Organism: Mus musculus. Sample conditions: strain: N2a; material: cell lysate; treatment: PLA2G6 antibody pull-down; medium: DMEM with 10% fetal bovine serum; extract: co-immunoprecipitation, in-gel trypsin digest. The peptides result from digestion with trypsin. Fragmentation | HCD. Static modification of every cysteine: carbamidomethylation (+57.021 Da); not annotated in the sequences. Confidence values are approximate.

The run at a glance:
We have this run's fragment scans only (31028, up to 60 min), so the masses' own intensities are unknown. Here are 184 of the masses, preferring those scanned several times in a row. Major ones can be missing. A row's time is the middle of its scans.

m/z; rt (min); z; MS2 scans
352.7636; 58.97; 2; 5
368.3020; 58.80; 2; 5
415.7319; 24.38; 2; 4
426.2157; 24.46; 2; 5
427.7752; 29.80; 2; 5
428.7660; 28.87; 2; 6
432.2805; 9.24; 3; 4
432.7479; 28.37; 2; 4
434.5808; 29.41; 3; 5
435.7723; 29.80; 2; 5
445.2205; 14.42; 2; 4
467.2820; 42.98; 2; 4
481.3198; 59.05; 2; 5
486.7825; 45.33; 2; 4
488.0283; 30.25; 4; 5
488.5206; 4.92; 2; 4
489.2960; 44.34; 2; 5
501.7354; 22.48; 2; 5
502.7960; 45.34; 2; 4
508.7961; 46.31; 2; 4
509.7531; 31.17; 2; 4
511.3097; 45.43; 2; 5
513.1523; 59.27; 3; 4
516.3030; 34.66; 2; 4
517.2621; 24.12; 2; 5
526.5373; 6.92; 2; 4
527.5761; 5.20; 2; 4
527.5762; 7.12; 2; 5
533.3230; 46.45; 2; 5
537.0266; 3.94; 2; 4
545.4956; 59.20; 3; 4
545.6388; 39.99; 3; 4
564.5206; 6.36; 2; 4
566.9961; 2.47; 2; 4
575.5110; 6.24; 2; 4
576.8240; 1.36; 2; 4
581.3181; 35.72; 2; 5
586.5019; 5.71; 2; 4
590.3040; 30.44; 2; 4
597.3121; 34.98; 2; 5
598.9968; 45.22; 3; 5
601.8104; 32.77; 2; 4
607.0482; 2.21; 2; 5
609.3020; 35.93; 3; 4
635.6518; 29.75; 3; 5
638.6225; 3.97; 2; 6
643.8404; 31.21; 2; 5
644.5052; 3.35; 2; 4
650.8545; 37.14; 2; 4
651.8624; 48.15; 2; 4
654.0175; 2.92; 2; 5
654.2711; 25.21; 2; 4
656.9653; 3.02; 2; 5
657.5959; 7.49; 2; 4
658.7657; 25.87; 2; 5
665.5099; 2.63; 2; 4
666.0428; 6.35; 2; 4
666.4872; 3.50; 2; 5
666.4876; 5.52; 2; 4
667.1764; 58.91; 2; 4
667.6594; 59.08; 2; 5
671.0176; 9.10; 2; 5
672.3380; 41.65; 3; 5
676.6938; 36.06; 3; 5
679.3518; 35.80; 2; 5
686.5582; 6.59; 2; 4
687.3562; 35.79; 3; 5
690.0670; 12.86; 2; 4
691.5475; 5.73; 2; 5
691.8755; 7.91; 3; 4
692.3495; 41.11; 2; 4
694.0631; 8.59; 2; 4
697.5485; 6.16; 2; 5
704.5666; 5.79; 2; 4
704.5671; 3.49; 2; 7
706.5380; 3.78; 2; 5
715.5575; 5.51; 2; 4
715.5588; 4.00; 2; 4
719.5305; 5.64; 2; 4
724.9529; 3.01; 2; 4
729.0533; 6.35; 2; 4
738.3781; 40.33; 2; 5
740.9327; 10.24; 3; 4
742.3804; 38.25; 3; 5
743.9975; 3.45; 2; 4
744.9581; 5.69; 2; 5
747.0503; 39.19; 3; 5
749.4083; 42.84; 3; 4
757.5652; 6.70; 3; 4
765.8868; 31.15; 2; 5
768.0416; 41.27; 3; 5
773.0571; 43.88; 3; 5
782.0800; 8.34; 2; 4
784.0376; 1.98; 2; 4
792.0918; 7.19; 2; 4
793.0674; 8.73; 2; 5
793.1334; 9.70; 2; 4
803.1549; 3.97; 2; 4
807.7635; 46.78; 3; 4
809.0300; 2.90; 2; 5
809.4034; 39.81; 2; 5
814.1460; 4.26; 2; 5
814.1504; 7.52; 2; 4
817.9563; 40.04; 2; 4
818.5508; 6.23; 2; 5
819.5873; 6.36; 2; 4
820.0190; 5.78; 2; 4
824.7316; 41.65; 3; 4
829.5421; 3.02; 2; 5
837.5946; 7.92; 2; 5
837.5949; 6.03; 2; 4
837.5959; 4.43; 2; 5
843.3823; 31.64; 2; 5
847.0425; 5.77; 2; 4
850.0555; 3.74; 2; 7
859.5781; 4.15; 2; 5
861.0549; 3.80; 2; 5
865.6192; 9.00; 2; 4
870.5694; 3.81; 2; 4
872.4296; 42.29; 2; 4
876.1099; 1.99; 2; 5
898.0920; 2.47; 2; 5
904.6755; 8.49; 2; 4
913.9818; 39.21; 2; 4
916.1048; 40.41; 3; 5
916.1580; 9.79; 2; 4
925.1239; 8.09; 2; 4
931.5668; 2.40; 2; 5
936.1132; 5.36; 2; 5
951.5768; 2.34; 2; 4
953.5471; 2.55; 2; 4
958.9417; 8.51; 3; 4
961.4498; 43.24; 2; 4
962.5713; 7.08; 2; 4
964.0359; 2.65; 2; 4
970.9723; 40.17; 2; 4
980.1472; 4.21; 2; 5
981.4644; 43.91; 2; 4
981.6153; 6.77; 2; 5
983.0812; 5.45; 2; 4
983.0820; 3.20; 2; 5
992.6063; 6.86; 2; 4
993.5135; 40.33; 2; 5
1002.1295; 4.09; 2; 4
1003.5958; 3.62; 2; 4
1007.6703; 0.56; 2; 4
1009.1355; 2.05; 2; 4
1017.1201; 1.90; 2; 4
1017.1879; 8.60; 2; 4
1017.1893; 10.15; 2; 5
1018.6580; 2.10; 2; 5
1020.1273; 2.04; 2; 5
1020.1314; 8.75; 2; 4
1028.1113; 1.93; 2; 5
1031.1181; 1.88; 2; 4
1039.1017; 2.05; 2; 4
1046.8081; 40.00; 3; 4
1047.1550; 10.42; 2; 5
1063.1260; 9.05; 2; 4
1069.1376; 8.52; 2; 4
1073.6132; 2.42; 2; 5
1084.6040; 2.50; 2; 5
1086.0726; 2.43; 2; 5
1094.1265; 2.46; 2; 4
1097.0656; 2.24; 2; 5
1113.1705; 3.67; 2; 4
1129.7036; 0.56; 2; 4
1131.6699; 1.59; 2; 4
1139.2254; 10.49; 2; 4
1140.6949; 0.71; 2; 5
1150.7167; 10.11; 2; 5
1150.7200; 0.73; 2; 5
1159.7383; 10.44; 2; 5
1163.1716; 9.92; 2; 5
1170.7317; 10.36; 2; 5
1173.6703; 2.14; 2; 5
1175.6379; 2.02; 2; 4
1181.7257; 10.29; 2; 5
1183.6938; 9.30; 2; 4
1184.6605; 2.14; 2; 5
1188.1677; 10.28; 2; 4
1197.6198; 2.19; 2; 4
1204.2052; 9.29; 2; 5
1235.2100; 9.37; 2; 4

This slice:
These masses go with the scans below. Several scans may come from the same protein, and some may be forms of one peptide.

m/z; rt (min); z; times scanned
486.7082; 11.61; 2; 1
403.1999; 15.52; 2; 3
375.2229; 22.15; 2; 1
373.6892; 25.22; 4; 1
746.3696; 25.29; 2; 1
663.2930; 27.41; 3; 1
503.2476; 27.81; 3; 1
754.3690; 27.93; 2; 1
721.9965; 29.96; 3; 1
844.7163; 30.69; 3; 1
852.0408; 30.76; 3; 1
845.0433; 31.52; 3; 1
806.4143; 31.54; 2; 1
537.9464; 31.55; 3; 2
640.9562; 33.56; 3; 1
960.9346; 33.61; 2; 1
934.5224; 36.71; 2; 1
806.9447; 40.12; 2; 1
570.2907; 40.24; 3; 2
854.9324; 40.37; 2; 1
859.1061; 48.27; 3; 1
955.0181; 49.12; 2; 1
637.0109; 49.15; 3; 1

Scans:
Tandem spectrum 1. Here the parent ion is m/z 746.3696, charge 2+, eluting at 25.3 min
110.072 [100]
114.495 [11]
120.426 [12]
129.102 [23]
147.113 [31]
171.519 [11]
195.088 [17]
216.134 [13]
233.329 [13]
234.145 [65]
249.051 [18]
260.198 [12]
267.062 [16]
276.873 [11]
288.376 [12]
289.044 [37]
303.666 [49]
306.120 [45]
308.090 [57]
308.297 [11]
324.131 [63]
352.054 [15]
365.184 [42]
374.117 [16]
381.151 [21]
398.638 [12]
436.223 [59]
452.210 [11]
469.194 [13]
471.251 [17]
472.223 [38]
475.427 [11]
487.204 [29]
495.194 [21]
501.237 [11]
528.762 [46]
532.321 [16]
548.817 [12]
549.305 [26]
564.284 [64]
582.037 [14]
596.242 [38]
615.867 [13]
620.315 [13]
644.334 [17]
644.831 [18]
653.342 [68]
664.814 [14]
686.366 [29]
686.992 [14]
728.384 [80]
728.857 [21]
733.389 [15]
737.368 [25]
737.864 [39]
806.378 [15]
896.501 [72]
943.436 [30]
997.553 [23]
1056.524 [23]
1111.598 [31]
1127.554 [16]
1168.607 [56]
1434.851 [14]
Peak assignments: 110.07 H immonium, 129.10 y_1-H2O, 147.11 y_1, 195.09 int HG, 216.13 y_2-H2O, 234.15 y_2, 306.12 b_3-H2O, 324.13 b_3, 365.18 y_3, 381.15 b_4, 436.22 y_4, 472.22 b_9²⁺, 495.19 b_5, 528.76 b_10²⁺, 532.32 int PLHLA, 549.31 y_5, 564.28 b_11²⁺, 596.24 b_6, 644.33 y_12-H2O²⁺, 644.83 y_12-NH3²⁺, 653.34 y_12²⁺, 686.37 y_6, 737.37 prec-H2O²⁺, 737.86 prec-NH3²⁺, 806.38 b_8, 896.50 y_8, 943.44 b_9, 997.55 y_9, 1056.52 b_10, 1111.60 y_10, 1127.55 b_11, 1168.61 y_11
Best candidate: GEHGNTPLHLAMSK [99%]

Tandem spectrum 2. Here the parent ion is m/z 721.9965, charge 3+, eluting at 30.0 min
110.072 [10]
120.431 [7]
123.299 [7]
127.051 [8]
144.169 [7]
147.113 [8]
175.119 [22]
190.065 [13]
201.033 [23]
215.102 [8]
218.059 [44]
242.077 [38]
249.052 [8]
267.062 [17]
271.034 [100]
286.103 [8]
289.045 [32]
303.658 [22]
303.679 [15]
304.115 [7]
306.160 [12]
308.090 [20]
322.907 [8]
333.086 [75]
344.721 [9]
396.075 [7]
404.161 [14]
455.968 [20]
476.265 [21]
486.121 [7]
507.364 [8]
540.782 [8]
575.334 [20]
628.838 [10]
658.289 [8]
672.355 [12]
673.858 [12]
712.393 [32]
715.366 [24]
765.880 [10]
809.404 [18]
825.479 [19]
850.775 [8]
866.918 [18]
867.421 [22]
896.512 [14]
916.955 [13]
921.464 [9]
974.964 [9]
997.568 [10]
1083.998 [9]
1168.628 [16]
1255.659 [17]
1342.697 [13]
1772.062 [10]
Peak assignments: 110.07 H immonium, 175.12 y_1, 190.07 a_2, 215.10 int DV, 218.06 b_2, 286.10 int DST-H2O, 304.12 int DST, 306.16 y_2, 333.09 b_3, 476.27 y_4, 575.33 y_5, 712.39 y_6, 715.37 y_14²⁺, 809.40 y_16²⁺, 825.48 y_7, 866.92 y_17²⁺, 867.42 y_17²⁺ 13C, 896.51 y_8, 997.57 y_9, 1168.63 y_11, 1255.66 y_12, 1342.70 y_13
Best candidate: GCDVDSTSSSGNTALHVAVMR [99%]

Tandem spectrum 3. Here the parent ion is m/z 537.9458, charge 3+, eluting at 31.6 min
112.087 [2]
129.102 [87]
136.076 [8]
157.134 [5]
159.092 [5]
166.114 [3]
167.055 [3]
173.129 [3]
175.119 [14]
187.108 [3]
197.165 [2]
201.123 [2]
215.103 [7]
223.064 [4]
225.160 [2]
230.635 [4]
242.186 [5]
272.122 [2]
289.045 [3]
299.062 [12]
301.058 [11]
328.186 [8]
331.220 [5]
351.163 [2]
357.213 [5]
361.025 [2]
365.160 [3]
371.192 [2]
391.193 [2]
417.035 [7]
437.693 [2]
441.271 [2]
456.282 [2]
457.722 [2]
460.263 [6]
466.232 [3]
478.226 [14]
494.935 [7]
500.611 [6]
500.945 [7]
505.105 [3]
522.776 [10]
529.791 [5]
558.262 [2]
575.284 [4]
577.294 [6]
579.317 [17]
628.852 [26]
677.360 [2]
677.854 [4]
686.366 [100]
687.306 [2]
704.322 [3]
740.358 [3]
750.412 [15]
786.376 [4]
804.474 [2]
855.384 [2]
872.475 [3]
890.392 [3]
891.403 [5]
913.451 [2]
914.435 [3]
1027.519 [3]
Peak assignments: 112.09 R-NH3 immonium, 136.08 Y immonium, 175.12 y_1, 357.21 b_3, 391.19 y_3, 456.28 b_4, 478.23 y_4, 577.29 y_5, 740.36 y_6, 855.38 y_7, 872.48 b_8
Best candidate: VKEVSLTDYVSSER [90%]

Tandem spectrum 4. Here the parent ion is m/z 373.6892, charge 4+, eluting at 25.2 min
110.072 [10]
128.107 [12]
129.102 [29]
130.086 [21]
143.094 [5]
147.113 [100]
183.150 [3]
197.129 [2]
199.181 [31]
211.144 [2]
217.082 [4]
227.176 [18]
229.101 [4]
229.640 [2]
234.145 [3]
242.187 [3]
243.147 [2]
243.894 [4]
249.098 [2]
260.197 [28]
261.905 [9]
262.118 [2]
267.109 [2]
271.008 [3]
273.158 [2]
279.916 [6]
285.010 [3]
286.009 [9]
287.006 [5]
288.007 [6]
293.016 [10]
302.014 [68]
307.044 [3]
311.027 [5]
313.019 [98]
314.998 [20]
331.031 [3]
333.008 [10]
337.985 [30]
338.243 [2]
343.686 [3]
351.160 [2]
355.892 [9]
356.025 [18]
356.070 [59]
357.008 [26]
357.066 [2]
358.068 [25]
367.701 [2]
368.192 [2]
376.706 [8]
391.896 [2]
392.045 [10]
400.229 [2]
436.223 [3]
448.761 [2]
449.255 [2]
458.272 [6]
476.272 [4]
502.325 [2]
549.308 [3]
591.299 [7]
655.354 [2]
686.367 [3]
The same neutral mass as scan 1, in a different charge state and at about the same time. Recurring here: scan 1's y_1, y_2, y_4, y_5 and y_6.
Peak assignments: 110.07 H immonium, 129.10 y_1-H2O, 130.09 y_1-NH3, 147.11 y_1, 234.15 y_2, 343.69 y_6²⁺, 400.23 y_7²⁺, 436.22 y_4, 448.76 y_8²⁺, 549.31 y_5, 686.37 y_6
Best candidate: GEHGNTPLHLAMSK [99%]

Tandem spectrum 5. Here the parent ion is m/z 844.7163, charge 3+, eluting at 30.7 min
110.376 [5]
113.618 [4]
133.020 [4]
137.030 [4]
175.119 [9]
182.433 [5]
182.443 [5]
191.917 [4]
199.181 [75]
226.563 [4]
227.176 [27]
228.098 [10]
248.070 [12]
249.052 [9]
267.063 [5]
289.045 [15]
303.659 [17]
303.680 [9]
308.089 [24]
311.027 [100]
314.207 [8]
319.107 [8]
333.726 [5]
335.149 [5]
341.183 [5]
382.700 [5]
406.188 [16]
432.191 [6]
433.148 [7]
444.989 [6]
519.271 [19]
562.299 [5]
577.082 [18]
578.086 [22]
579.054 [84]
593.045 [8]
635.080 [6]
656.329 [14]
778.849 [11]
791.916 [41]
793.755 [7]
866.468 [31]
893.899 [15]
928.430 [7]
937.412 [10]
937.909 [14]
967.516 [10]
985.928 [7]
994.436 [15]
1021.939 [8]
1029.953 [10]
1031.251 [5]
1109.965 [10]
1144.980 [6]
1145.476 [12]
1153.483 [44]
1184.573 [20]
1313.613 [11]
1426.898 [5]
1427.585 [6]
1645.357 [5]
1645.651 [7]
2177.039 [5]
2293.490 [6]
Peak assignments: 175.12 y_1, 199.18 a_2, 227.18 b_2, 248.07 int SC, 314.21 b_3, 319.11 int SCA, 335.15 y_2, 406.19 y_3, 432.19 int ISCA, 433.15 int SCAN, 519.27 y_4, 656.33 y_5, 778.85 y_13²⁺, 866.47 y_7, 893.90 y_15²⁺, 937.41 y_16²⁺, 937.91 y_16²⁺ 13C, 967.52 y_8, 985.93 y_17-NH3²⁺, 994.44 y_17²⁺, 1029.95 y_18²⁺, 1109.97 y_19²⁺, 1144.98 y_20-NH3²⁺, 1145.48 y_20-NH3²⁺ 13C, 1153.48 y_20²⁺, 1184.57 y_10, 1313.61 y_11
Best candidate: IISCANSTENEEGCTPLHLACR [99%]

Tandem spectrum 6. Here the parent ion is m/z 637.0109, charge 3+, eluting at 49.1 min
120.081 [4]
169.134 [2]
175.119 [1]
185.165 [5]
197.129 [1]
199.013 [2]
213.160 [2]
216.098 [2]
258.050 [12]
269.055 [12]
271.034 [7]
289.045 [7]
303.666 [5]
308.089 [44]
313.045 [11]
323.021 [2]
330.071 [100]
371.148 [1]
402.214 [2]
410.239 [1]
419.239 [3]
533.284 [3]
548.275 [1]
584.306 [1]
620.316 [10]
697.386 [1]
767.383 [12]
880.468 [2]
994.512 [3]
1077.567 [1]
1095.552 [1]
Peak assignments: 120.08 F immonium, 175.12 y_1, 185.17 a_2, 213.16 b_2, 402.21 y_3-NH3, 410.24 b_4-H2O, 419.24 y_3, 533.28 y_4, 620.32 y_5, 697.39 b_7-H2O, 767.38 y_6, 880.47 y_7, 994.51 y_8, 1095.55 y_9
Best candidate: LVNTLSSVTNLFSNPFR [99%]

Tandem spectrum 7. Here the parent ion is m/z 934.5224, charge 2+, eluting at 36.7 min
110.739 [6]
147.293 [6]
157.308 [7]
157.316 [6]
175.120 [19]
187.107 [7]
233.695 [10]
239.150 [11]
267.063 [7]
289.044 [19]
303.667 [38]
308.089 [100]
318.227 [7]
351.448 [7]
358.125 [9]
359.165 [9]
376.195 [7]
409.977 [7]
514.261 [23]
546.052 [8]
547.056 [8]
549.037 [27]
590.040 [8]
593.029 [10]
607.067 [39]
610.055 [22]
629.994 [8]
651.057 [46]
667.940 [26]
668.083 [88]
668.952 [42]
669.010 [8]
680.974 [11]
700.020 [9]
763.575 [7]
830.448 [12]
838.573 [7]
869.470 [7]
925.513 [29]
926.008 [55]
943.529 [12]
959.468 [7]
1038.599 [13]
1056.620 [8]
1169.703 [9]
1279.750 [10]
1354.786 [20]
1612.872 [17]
Peak assignments: 175.12 y_1, 239.15 b_2-NH3, 359.17 y_3-NH3, 376.20 y_3, 514.26 b_4, 830.45 y_7, 925.51 b_8, 926.01 prec-NH3²⁺, 943.53 y_8, 1038.60 b_9, 1056.62 y_9, 1169.70 y_10, 1279.75 b_11, 1354.79 y_12, 1612.87 y_14
Best candidate: VREEGQLILLQNVSNR [99%]

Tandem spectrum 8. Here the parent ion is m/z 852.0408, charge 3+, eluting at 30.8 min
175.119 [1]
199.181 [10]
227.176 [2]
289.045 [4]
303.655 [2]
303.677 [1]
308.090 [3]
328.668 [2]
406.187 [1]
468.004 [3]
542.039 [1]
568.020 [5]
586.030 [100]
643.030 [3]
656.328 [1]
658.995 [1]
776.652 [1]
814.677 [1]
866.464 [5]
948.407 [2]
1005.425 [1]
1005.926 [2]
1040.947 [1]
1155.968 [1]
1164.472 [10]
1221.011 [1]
Peak assignments: 175.12 y_1, 199.18 a_2, 227.18 b_2, 328.67 y_5²⁺, 406.19 y_3, 656.33 y_5, 776.65 y_20³⁺, 866.46 y_7, 948.41 y_16²⁺, 1005.43 y_17²⁺, 1005.93 y_17²⁺ 13C, 1040.95 y_18²⁺, 1155.97 y_20-NH3²⁺, 1164.47 y_20²⁺, 1221.01 y_21²⁺
Best candidate: IISCANSTENEEGCTPLHLACR + a sodium ion in place of a proton (+21.982 Da) (site open) [40%]

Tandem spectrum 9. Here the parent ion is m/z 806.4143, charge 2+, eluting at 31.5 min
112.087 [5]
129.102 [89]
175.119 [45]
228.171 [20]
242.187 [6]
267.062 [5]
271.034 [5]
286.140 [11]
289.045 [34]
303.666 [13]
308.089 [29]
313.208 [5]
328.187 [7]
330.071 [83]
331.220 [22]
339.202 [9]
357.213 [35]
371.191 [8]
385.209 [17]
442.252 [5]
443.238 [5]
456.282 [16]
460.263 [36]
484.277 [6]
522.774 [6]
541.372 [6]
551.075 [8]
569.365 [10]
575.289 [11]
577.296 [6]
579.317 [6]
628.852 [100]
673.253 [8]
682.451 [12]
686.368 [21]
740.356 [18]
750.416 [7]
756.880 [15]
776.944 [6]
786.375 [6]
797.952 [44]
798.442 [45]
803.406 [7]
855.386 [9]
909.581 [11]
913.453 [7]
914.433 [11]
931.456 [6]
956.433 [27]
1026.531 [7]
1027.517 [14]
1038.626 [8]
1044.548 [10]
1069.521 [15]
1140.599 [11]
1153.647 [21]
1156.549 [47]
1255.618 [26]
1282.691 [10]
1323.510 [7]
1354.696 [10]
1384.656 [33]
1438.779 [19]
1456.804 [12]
The same neutral mass as scan 3, at another charge and at about the same time. The peaks in common include scan 3's b_3, b_4, y_1, y_5, y_6 and y_7.
Peak assignments: 112.09 R-NH3 immonium, 175.12 y_1, 228.17 b_2, 339.20 b_3-H2O, 357.21 b_3, 456.28 b_4, 577.30 y_5, 740.36 y_6, 756.88 y_13²⁺, 855.39 y_7, 956.43 y_8, 1069.52 y_9, 1156.55 y_10, 1255.62 y_11, 1384.66 y_12
Best candidate: VKEVSLTDYVSSER [99%]

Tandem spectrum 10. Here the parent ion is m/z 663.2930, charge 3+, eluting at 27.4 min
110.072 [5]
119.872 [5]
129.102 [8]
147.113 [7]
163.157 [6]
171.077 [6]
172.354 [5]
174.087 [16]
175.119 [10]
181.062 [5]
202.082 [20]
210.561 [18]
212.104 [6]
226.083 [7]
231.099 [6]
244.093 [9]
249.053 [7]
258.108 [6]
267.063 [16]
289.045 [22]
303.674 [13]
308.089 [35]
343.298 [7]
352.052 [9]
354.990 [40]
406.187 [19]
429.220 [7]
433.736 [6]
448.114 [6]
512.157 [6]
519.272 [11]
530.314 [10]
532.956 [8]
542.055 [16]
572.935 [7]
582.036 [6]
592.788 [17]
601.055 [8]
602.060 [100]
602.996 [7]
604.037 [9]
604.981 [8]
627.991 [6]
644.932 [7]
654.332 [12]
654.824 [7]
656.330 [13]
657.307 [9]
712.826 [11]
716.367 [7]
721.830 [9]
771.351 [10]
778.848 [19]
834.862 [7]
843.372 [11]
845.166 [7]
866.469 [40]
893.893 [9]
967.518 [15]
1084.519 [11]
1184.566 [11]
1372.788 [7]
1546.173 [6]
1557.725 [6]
Relative to scan 5, this peptide measures about 544.27 Da lighter. Shared peaks include that scan's y_3, y_4, y_5, y_7, y_8, y_10, y_13²⁺ and y_15²⁺.
Peak assignments: 110.07 H immonium, 174.09 a_2, 175.12 y_1, 202.08 b_2, 406.19 y_3, 433.74 y_7²⁺, 519.27 y_4, 592.79 y_10²⁺, 656.33 y_5, 657.31 y_11²⁺, 712.83 y_12-H2O²⁺, 721.83 y_12²⁺, 778.85 y_13²⁺, 834.86 y_14-NH3²⁺, 843.37 y_14²⁺, 866.47 y_7, 893.89 y_15²⁺, 967.52 y_8, 1184.57 y_10
Best candidate: NSTENEEGCTPLHLACR [99%]

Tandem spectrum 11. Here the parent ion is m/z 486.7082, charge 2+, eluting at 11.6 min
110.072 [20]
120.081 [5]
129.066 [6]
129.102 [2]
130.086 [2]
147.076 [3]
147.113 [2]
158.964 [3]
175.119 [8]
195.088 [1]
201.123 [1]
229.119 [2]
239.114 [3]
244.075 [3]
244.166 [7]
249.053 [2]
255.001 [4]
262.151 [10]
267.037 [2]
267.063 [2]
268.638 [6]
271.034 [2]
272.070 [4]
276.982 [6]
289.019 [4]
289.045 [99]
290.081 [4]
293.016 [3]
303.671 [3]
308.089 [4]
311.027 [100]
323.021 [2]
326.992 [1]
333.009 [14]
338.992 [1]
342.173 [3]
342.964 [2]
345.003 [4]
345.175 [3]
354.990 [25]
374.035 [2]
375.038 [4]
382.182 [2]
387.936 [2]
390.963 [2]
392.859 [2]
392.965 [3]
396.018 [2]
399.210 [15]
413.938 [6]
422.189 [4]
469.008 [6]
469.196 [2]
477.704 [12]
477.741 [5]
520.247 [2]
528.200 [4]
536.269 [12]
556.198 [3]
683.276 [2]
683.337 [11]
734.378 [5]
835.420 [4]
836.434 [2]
Peak assignments: 110.07 H immonium, 120.08 F immonium, 175.12 y_1, 262.15 y_2, 268.64 y_4²⁺, 272.07 b_2-H2O, 290.08 b_2, 342.17 y_5²⁺, 382.18 y_3-NH3, 399.21 y_3, 422.19 y_6²⁺, 477.70 prec-H2O²⁺, 536.27 y_4, 556.20 b_4-H2O, 683.34 y_5
Best candidate: ECFHHSR [99%]

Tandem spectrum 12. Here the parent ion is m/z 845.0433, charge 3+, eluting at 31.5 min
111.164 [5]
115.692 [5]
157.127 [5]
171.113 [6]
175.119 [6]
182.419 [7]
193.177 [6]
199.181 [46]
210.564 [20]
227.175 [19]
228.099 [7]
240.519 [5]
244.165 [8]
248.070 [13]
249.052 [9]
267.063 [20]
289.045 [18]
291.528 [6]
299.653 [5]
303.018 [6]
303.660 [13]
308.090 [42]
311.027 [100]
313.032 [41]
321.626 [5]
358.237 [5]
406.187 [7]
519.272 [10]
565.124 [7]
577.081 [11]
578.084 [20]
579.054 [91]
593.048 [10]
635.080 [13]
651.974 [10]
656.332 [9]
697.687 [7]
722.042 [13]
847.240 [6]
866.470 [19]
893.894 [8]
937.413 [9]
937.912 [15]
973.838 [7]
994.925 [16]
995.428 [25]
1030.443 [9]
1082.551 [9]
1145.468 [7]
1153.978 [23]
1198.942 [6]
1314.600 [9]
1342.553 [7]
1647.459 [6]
Against scan 5, this peptide measures about 0.98 Da heavier. The peaks in common include scan 5's b_2, y_1, y_3, y_4, y_5, y_7, y_15²⁺ and y_16²⁺. Moved by the same mass, divided by the ion's charge: scan 5's y_17²⁺ to 994.93, y_18²⁺ to 1030.44, y_20²⁺ to 1153.98.
Peak assignments: 175.12 y_1, 199.18 a_2, 227.18 b_2, 406.19 y_3, 519.27 y_4, 656.33 y_5, 866.47 y_7, 893.89 y_15²⁺, 937.41 y_16²⁺, 937.91 y_16²⁺ 13C, 994.93 y_17²⁺, 995.43 y_17²⁺ 13C, 1030.44 y_18²⁺, 1145.47 y_20-NH3²⁺, 1153.98 y_20²⁺
Best candidate: IISCAN(deam)STENEEGCTPLHLACR [80%]; else IISCANSTEN(deam)EEGCTPLHLACR [5%]
The peaks do not settle the modification site.

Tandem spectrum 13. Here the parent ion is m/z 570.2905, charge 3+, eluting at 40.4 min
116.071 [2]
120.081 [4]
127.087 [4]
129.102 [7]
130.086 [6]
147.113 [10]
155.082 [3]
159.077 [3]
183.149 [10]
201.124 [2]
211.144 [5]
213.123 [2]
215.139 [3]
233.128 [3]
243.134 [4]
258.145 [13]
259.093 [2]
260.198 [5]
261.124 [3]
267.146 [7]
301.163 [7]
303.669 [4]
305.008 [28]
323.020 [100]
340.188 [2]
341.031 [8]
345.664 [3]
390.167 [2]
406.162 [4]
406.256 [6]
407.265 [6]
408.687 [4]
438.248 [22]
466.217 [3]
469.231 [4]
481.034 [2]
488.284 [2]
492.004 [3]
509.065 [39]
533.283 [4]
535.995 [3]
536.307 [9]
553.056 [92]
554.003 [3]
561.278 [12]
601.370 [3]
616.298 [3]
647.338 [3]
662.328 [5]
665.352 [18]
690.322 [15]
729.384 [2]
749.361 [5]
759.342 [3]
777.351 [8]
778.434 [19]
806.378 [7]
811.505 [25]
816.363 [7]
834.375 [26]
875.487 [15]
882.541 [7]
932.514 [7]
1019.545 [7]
Peak assignments: 120.08 F immonium, 129.10 y_1-H2O, 130.09 y_1-NH3, 147.11 y_1, 260.20 y_2, 301.16 b_3, 340.19 int PLE, 345.66 b_6²⁺, 390.17 int PYE, 406.16 int EEF, 407.27 y_3, 408.69 b_8-H2O²⁺, 438.25 y_7²⁺, 466.22 b_9²⁺, 469.23 int PLEE, 533.28 a_5, 536.31 y_4, 561.28 b_5, 616.30 int PLEEF, 647.34 y_5-H2O, 662.33 a_6, 665.35 y_5, 690.32 b_6, 729.38 int PLEEFL, 749.36 a_7, 759.34 b_7-H2O, 777.35 b_7, 778.43 y_6, 806.38 a_8, 816.36 b_8-H2O, 834.38 b_8, 875.49 y_7, 932.51 y_8, 1019.55 y_9
Best candidate: GSRPYESGPLEEFLK [99%]
Another precursor seems to contribute: TGVAPIIDVVR/2 at m/z 570.34, with 159.08 b_2, 258.15 b_3, 488.28 y_4, 601.37 y_5, 811.51 y_7, 882.54 y_8

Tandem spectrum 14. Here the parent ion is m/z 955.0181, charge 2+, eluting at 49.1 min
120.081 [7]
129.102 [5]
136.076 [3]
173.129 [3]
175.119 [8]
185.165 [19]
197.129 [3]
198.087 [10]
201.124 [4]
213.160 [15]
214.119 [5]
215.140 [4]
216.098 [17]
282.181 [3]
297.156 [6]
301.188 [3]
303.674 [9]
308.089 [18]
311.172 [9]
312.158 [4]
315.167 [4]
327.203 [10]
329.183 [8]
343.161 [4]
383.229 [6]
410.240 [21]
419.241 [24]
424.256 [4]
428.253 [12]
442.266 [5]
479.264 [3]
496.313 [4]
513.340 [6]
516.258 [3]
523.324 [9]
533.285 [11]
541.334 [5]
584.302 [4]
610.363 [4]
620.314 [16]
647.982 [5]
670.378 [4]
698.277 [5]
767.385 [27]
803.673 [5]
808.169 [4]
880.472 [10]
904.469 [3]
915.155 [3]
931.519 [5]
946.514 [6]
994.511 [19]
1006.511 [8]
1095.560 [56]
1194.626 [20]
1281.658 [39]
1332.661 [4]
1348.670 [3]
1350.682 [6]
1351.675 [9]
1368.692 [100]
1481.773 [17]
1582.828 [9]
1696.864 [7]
The same neutral mass as scan 6, at another charge and at about the same time. Shared peaks include scan 6's y_1, y_3, y_4, y_5, y_6, y_7, y_8 and y_9.
Peak assignments: 120.08 F immonium, 173.13 int LS-CO, 175.12 y_1, 185.17 a_2, 197.13 int TL-H2O, 198.09 int NT-H2O, 201.12 int LS, 213.16 b_2, 214.12 int VN, 215.14 int TL, 216.10 int NT, 297.16 int VNT-H2O, 311.17 int NTL-H2O, 315.17 int VNT, 327.20 b_3, 329.18 int NTL, 410.24 b_4-H2O, 419.24 y_3, 428.25 b_4, 513.34 a_5, 516.26 y_4-NH3, 523.32 b_5-H2O, 533.29 y_4, 541.33 b_5, 610.36 b_6-H2O, 620.31 y_5, 767.39 y_6, 880.47 y_7, 994.51 y_8, 1095.56 y_9, 1194.63 y_10, 1281.66 y_11, 1350.68 y_12-H2O, 1351.68 y_12-NH3, 1368.69 y_12, 1481.77 y_13, 1582.83 y_14, 1696.86 y_15
Best candidate: LVNTLSSVTNLFSNPFR [99%]

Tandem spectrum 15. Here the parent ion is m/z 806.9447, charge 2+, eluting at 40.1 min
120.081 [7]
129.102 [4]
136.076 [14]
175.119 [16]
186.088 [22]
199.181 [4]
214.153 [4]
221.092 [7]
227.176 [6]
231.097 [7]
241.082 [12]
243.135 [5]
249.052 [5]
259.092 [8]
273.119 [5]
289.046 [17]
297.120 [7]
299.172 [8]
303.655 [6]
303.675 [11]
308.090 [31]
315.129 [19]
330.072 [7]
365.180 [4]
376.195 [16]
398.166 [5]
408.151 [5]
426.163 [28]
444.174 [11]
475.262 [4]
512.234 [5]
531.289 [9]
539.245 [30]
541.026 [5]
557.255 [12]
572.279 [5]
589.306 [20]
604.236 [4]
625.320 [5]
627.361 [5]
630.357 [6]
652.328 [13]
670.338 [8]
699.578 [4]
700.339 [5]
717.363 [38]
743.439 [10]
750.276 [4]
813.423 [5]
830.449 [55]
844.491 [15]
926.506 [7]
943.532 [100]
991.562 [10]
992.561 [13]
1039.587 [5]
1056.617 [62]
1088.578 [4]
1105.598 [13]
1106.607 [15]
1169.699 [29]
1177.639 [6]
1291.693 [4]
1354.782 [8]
Relative to scan 7, the neutral mass is about 255.16 Da lighter. Shared peaks include that scan's y_1, y_3, y_7, y_8, y_9, y_10 and y_12.
Peak assignments: 175.12 y_1, 186.09 int GQ, 199.18 int LI-CO, 227.18 int LI, 231.10 a_2, 241.08 b_2-H2O, 259.09 b_2, 297.12 int EGQ-H2O, 299.17 int GQL, 315.13 int EGQ, 376.20 y_3, 426.16 b_4-H2O, 444.17 b_4, 475.26 y_4, 539.25 b_5-H2O, 557.26 b_5, 572.28 y_5-NH3, 589.31 y_5, 652.33 b_6-H2O, 670.34 b_6, 700.34 y_6-NH3, 717.36 y_6, 813.42 y_7-NH3, 830.45 y_7, 926.51 y_8-NH3, 943.53 y_8, 1039.59 y_9-NH3, 1056.62 y_9, 1169.70 y_10, 1354.78 y_12
Best candidate: EEGQLILLQNVSNR [90%]
Another precursor seems to contribute: YGTNANFTLVQLDR/2 at m/z 806.41, with 221.09 b_2, 531.29 y_4, 630.36 y_5, 743.44 y_6, 844.49 y_7, 991.56 y_8, 1105.60 y_9

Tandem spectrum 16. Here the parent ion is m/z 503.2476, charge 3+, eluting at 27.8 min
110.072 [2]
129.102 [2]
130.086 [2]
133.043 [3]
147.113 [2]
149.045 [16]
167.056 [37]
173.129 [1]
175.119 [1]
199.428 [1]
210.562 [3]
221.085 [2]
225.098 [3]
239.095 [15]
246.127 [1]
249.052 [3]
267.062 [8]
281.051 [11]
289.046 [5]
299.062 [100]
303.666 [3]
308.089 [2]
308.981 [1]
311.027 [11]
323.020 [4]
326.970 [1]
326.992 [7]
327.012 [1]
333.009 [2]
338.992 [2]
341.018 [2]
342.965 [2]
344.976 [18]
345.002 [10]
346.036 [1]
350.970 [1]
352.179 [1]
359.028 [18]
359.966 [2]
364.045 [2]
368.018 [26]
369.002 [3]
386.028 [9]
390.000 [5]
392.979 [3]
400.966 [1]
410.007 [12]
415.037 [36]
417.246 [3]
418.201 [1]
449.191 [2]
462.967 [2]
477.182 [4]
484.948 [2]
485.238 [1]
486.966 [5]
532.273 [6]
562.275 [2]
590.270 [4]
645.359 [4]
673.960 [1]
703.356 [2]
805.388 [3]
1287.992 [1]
Peak assignments: 110.07 H immonium, 129.10 y_1-H2O, 130.09 y_1-NH3, 133.04 C(cam) immonium, 147.11 y_1, 225.10 b_2, 239.10 b_4²⁺, 352.18 b_6²⁺, 417.25 y_5, 449.19 a_4, 477.18 b_4, 532.27 y_6, 562.28 a_5, 590.27 b_5, 645.36 y_7, 703.36 b_6, 805.39 y_8
Best candidate: SHDHLLCLDGGGVK [90%]

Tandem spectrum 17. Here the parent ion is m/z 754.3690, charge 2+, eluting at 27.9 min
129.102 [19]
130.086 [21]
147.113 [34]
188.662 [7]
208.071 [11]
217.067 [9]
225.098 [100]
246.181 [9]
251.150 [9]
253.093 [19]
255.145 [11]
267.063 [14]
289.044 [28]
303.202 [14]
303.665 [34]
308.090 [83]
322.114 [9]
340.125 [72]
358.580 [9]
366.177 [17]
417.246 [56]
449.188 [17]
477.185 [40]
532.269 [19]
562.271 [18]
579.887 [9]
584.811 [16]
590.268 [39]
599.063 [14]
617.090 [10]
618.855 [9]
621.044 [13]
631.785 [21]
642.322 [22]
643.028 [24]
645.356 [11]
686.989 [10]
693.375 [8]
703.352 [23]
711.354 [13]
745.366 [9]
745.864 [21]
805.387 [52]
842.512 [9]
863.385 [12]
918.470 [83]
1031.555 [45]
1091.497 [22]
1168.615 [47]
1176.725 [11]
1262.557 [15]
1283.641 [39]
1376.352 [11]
Same neutral mass as scan 16, in a different charge state and at about the same time. Recurring here: that scan's b_4, b_5, b_6, y_1, y_5, y_6, y_7 and y_8.
Peak assignments: 129.10 y_1-H2O, 130.09 y_1-NH3, 147.11 y_1, 225.10 b_2, 246.18 y_2, 251.15 int HL, 253.09 int HD, 303.20 y_3, 322.11 b_3-H2O, 340.13 b_3, 366.18 int DHL, 417.25 y_5, 449.19 a_4, 477.19 b_4, 532.27 y_6, 562.27 a_5, 584.81 y_11²⁺, 590.27 b_5, 631.79 b_12²⁺, 642.32 y_12²⁺, 645.36 y_7, 703.35 b_6, 745.37 prec-H2O²⁺, 805.39 y_8, 863.39 b_7, 918.47 y_9, 1031.56 y_10, 1091.50 b_9, 1168.62 y_11, 1262.56 b_12, 1283.64 y_12
Best candidate: SHDHLLCLDGGGVK [99%]

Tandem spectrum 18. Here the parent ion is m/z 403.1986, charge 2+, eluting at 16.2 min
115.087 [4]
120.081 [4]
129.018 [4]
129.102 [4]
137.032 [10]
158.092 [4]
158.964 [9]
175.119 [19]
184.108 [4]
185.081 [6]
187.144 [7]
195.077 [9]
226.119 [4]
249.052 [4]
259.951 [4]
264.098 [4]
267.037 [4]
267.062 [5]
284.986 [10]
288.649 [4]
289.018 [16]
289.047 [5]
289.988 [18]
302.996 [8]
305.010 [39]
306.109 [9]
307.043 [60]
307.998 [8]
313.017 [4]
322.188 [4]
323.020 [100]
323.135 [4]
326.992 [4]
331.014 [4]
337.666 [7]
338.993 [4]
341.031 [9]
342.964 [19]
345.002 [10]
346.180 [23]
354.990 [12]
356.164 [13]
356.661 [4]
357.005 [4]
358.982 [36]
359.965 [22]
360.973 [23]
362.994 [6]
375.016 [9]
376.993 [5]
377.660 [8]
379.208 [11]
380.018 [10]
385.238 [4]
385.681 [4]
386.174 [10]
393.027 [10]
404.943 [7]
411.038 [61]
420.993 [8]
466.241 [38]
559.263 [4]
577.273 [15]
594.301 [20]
Peak assignments: 120.08 F immonium, 158.09 y_1-NH3, 175.12 y_1, 184.11 a_2, 195.08 b_2-NH3, 288.65 y_5-H2O²⁺, 322.19 y_2, 323.14 b_3-NH3, 337.67 y_6-NH3²⁺, 346.18 y_6²⁺, 379.21 y_3, 466.24 y_4, 577.27 y_5-NH3, 594.30 y_5
Best candidate: NPQSGFR [90%]

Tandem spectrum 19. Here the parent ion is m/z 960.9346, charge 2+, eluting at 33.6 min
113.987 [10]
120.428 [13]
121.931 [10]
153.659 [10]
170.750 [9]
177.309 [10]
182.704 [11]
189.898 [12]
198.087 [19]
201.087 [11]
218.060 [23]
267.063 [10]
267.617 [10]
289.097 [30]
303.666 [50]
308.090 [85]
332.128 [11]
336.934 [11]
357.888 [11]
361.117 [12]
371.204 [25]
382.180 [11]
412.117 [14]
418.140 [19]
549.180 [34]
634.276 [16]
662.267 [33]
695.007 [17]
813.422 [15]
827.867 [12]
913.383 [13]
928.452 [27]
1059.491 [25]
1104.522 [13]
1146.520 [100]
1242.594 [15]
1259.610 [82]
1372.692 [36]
Peak assignments: 201.09 int AE, 218.06 b_2, 289.10 b_3, 332.13 int AEM, 361.12 int CAE, 371.20 y_3, 418.14 b_4, 549.18 b_5, 662.27 b_6, 813.42 y_7, 928.45 y_8, 1059.49 y_9, 1146.52 y_10, 1242.59 y_11-NH3, 1259.61 y_11, 1372.69 y_12
Best candidate: GCAEMIISMDSNQIHSK [99%]

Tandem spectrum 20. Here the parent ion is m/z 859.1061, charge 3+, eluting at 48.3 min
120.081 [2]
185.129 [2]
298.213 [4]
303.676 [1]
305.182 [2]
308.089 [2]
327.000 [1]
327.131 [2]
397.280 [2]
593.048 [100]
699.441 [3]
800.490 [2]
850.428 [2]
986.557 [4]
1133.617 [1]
Peak assignments: 120.08 F immonium, 185.13 b_2, 298.21 b_3, 305.18 y_3, 397.28 b_4, 699.44 y_7, 800.49 y_8, 986.56 y_10, 1133.62 y_11
Best candidate: ALIVFGAEVDTPNDFGETPALIASK [90%]

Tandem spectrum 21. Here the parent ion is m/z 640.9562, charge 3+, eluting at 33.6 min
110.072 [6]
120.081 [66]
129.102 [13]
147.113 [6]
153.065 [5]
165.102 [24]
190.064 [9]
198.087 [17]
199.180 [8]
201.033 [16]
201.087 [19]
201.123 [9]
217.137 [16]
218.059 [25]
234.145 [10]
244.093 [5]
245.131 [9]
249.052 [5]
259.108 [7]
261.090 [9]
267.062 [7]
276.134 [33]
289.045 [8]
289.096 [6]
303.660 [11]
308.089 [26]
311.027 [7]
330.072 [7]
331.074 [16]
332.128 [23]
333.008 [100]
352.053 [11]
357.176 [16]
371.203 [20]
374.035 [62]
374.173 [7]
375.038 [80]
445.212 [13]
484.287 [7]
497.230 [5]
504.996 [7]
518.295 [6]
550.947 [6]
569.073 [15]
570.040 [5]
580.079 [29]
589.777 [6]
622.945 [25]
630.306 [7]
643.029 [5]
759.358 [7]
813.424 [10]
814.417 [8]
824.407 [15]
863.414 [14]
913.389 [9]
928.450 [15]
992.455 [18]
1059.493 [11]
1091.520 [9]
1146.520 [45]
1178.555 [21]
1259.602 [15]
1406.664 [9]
Same neutral mass as scan 19, at another charge and at about the same time. Shared peaks include that scan's b_2, b_3, y_3, y_7, y_8, y_9, y_10 and y_11.
Peak assignments: 110.07 H immonium, 129.10 y_1-H2O, 147.11 y_1, 190.06 a_2, 218.06 b_2, 234.15 y_2, 289.10 b_3, 371.20 y_3, 484.29 y_4, 630.31 y_11²⁺, 813.42 y_7, 928.45 y_8, 1059.49 y_9, 1146.52 y_10, 1259.60 y_11
Best candidate: GCAEMIISMDSNQIHSK [99%]
Another precursor seems to contribute: FQIQDISVETEDNKEK/3 at m/z 641.65, with 276.13 b_2, 518.30 y_4, 863.41 y_7, 992.46 y_8, 1091.52 y_9, 1178.56 y_10, 1406.66 y_12

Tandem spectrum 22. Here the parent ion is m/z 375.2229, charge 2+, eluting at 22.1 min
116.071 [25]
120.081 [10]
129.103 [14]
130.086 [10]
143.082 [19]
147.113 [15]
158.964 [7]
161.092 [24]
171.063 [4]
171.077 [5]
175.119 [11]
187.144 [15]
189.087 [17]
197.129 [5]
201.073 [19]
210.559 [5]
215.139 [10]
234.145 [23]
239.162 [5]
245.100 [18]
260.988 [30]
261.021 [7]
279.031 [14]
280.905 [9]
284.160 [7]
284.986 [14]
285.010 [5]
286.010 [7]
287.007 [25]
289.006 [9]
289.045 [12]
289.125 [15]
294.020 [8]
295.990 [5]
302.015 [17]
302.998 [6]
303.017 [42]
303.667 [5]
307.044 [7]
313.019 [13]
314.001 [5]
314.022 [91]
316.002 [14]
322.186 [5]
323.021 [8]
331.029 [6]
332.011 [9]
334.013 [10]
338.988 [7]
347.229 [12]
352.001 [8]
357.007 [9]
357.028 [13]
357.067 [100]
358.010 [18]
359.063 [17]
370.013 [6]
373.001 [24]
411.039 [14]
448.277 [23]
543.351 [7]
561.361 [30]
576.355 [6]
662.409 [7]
Peak assignments: 129.10 y_1-H2O, 130.09 y_1-NH3, 147.11 y_1, 161.09 a_2, 171.08 b_2-H2O, 189.09 b_2, 284.16 b_3-H2O, 448.28 y_4, 543.35 y_5-H2O, 561.36 y_5, 662.41 y_6
Best candidate: STLSTIK [95%]

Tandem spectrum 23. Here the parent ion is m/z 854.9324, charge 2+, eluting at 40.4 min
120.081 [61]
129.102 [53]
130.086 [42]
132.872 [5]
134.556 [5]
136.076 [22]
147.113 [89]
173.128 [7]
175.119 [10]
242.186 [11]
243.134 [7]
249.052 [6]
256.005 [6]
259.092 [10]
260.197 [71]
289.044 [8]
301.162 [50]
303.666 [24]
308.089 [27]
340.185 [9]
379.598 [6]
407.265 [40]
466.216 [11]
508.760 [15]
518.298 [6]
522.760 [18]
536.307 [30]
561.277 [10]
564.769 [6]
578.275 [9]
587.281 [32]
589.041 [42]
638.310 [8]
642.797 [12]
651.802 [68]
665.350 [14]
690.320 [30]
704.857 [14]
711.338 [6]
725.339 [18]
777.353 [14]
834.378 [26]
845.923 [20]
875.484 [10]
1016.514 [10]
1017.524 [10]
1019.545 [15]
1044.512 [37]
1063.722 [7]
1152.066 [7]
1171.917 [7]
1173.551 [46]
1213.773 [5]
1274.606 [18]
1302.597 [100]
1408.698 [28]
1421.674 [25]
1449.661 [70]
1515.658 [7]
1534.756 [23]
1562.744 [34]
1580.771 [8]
Same neutral mass as scan 13, in a different charge state and at about the same time. Shared peaks include that scan's b_9²⁺, y_1, y_2, y_3, y_4, y_5, y_7 and y_9.
Peak assignments: 120.08 F immonium, 129.10 y_1-H2O, 130.09 y_1-NH3, 136.08 Y immonium, 147.11 y_1, 242.19 y_2-H2O, 243.13 int LE, 259.09 int EE, 260.20 y_2, 301.16 b_3, 340.19 int PLE, 407.27 y_3, 466.22 b_9²⁺, 518.30 y_4-H2O, 522.76 b_10²⁺, 536.31 y_4, 561.28 b_5, 578.28 b_11-H2O²⁺, 587.28 b_11²⁺, 642.80 b_12-H2O²⁺, 651.80 b_12²⁺, 665.35 y_5, 690.32 b_6, 704.86 y_12²⁺, 725.34 b_13²⁺, 777.35 b_7, 834.38 b_8, 845.92 prec-H2O²⁺, 875.48 y_7, 1016.51 a_10, 1017.52 a_10 13C, 1019.55 y_9, 1044.51 b_10, 1173.55 b_11, 1274.61 a_12, 1302.60 b_12, 1408.70 y_12, 1421.67 a_13, 1449.66 b_13, 1534.76 a_14, 1562.74 b_14
Best candidate: GSRPYESGPLEEFLK [99%]

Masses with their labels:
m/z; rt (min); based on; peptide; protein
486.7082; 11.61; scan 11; ECFHHSR; Pla2g6
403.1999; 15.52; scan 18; NPQSGFR; Pla2g6
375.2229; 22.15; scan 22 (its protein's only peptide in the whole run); STLSTIK; Usp44 (rests on one peptide)
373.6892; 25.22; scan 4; GEHGNTPLHLAMSK; Pla2g6
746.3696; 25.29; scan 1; GEHGNTPLHLAMSK; Pla2g6
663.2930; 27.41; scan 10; NSTENEEGCTPLHLACR; Pla2g6
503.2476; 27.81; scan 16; SHDHLLCLDGGGVK; Pla2g6
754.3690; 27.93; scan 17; SHDHLLCLDGGGVK; Pla2g6
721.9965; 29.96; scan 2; GCDVDSTSSSGNTALHVAVMR; Pla2g6
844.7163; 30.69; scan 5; IISCANSTENEEGCTPLHLACR; Pla2g6
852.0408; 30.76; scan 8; IISCANSTENEEGCTPLHLACR + a sodium ion in place of a proton (+21.982 Da) (site open) (only a guess); Pla2g6, if the peptide is right
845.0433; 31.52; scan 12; IISCAN(deam)STENEEGCTPLHLACR (site uncertain); Pla2g6
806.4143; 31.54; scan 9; VKEVSLTDYVSSER; Pla2g6
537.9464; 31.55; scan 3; VKEVSLTDYVSSER; Pla2g6
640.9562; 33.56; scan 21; GCAEMIISMDSNQIHSK; Pla2g6
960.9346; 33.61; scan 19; GCAEMIISMDSNQIHSK; Pla2g6
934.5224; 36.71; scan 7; VREEGQLILLQNVSNR; Pla2g6
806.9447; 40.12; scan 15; EEGQLILLQNVSNR; Pla2g6
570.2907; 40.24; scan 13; GSRPYESGPLEEFLK; Pla2g6
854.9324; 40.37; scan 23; GSRPYESGPLEEFLK; Pla2g6
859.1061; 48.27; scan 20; ALIVFGAEVDTPNDFGETPALIASK; Pla2g6
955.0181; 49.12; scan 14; LVNTLSSVTNLFSNPFR; Pla2g6
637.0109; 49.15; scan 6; LVNTLSSVTNLFSNPFR; Pla2g6

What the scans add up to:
- Scans 1, 2, 3, 4, 5, 6, 7, 9, 10, 11, 12, 13, 14, 15, 16, 17, 18, 19, 20, 21 and 23: 14 peptides of 85/88 kDa calcium-independent phospholipase A2 (Pla2g6, P97819). These scans cover residues 7-53, 64-70, 133-161, 266-282, 307-327, 347-360, 368-392, 477-490 and 552-566 of its 807 residues. Scan 8 may belong here too.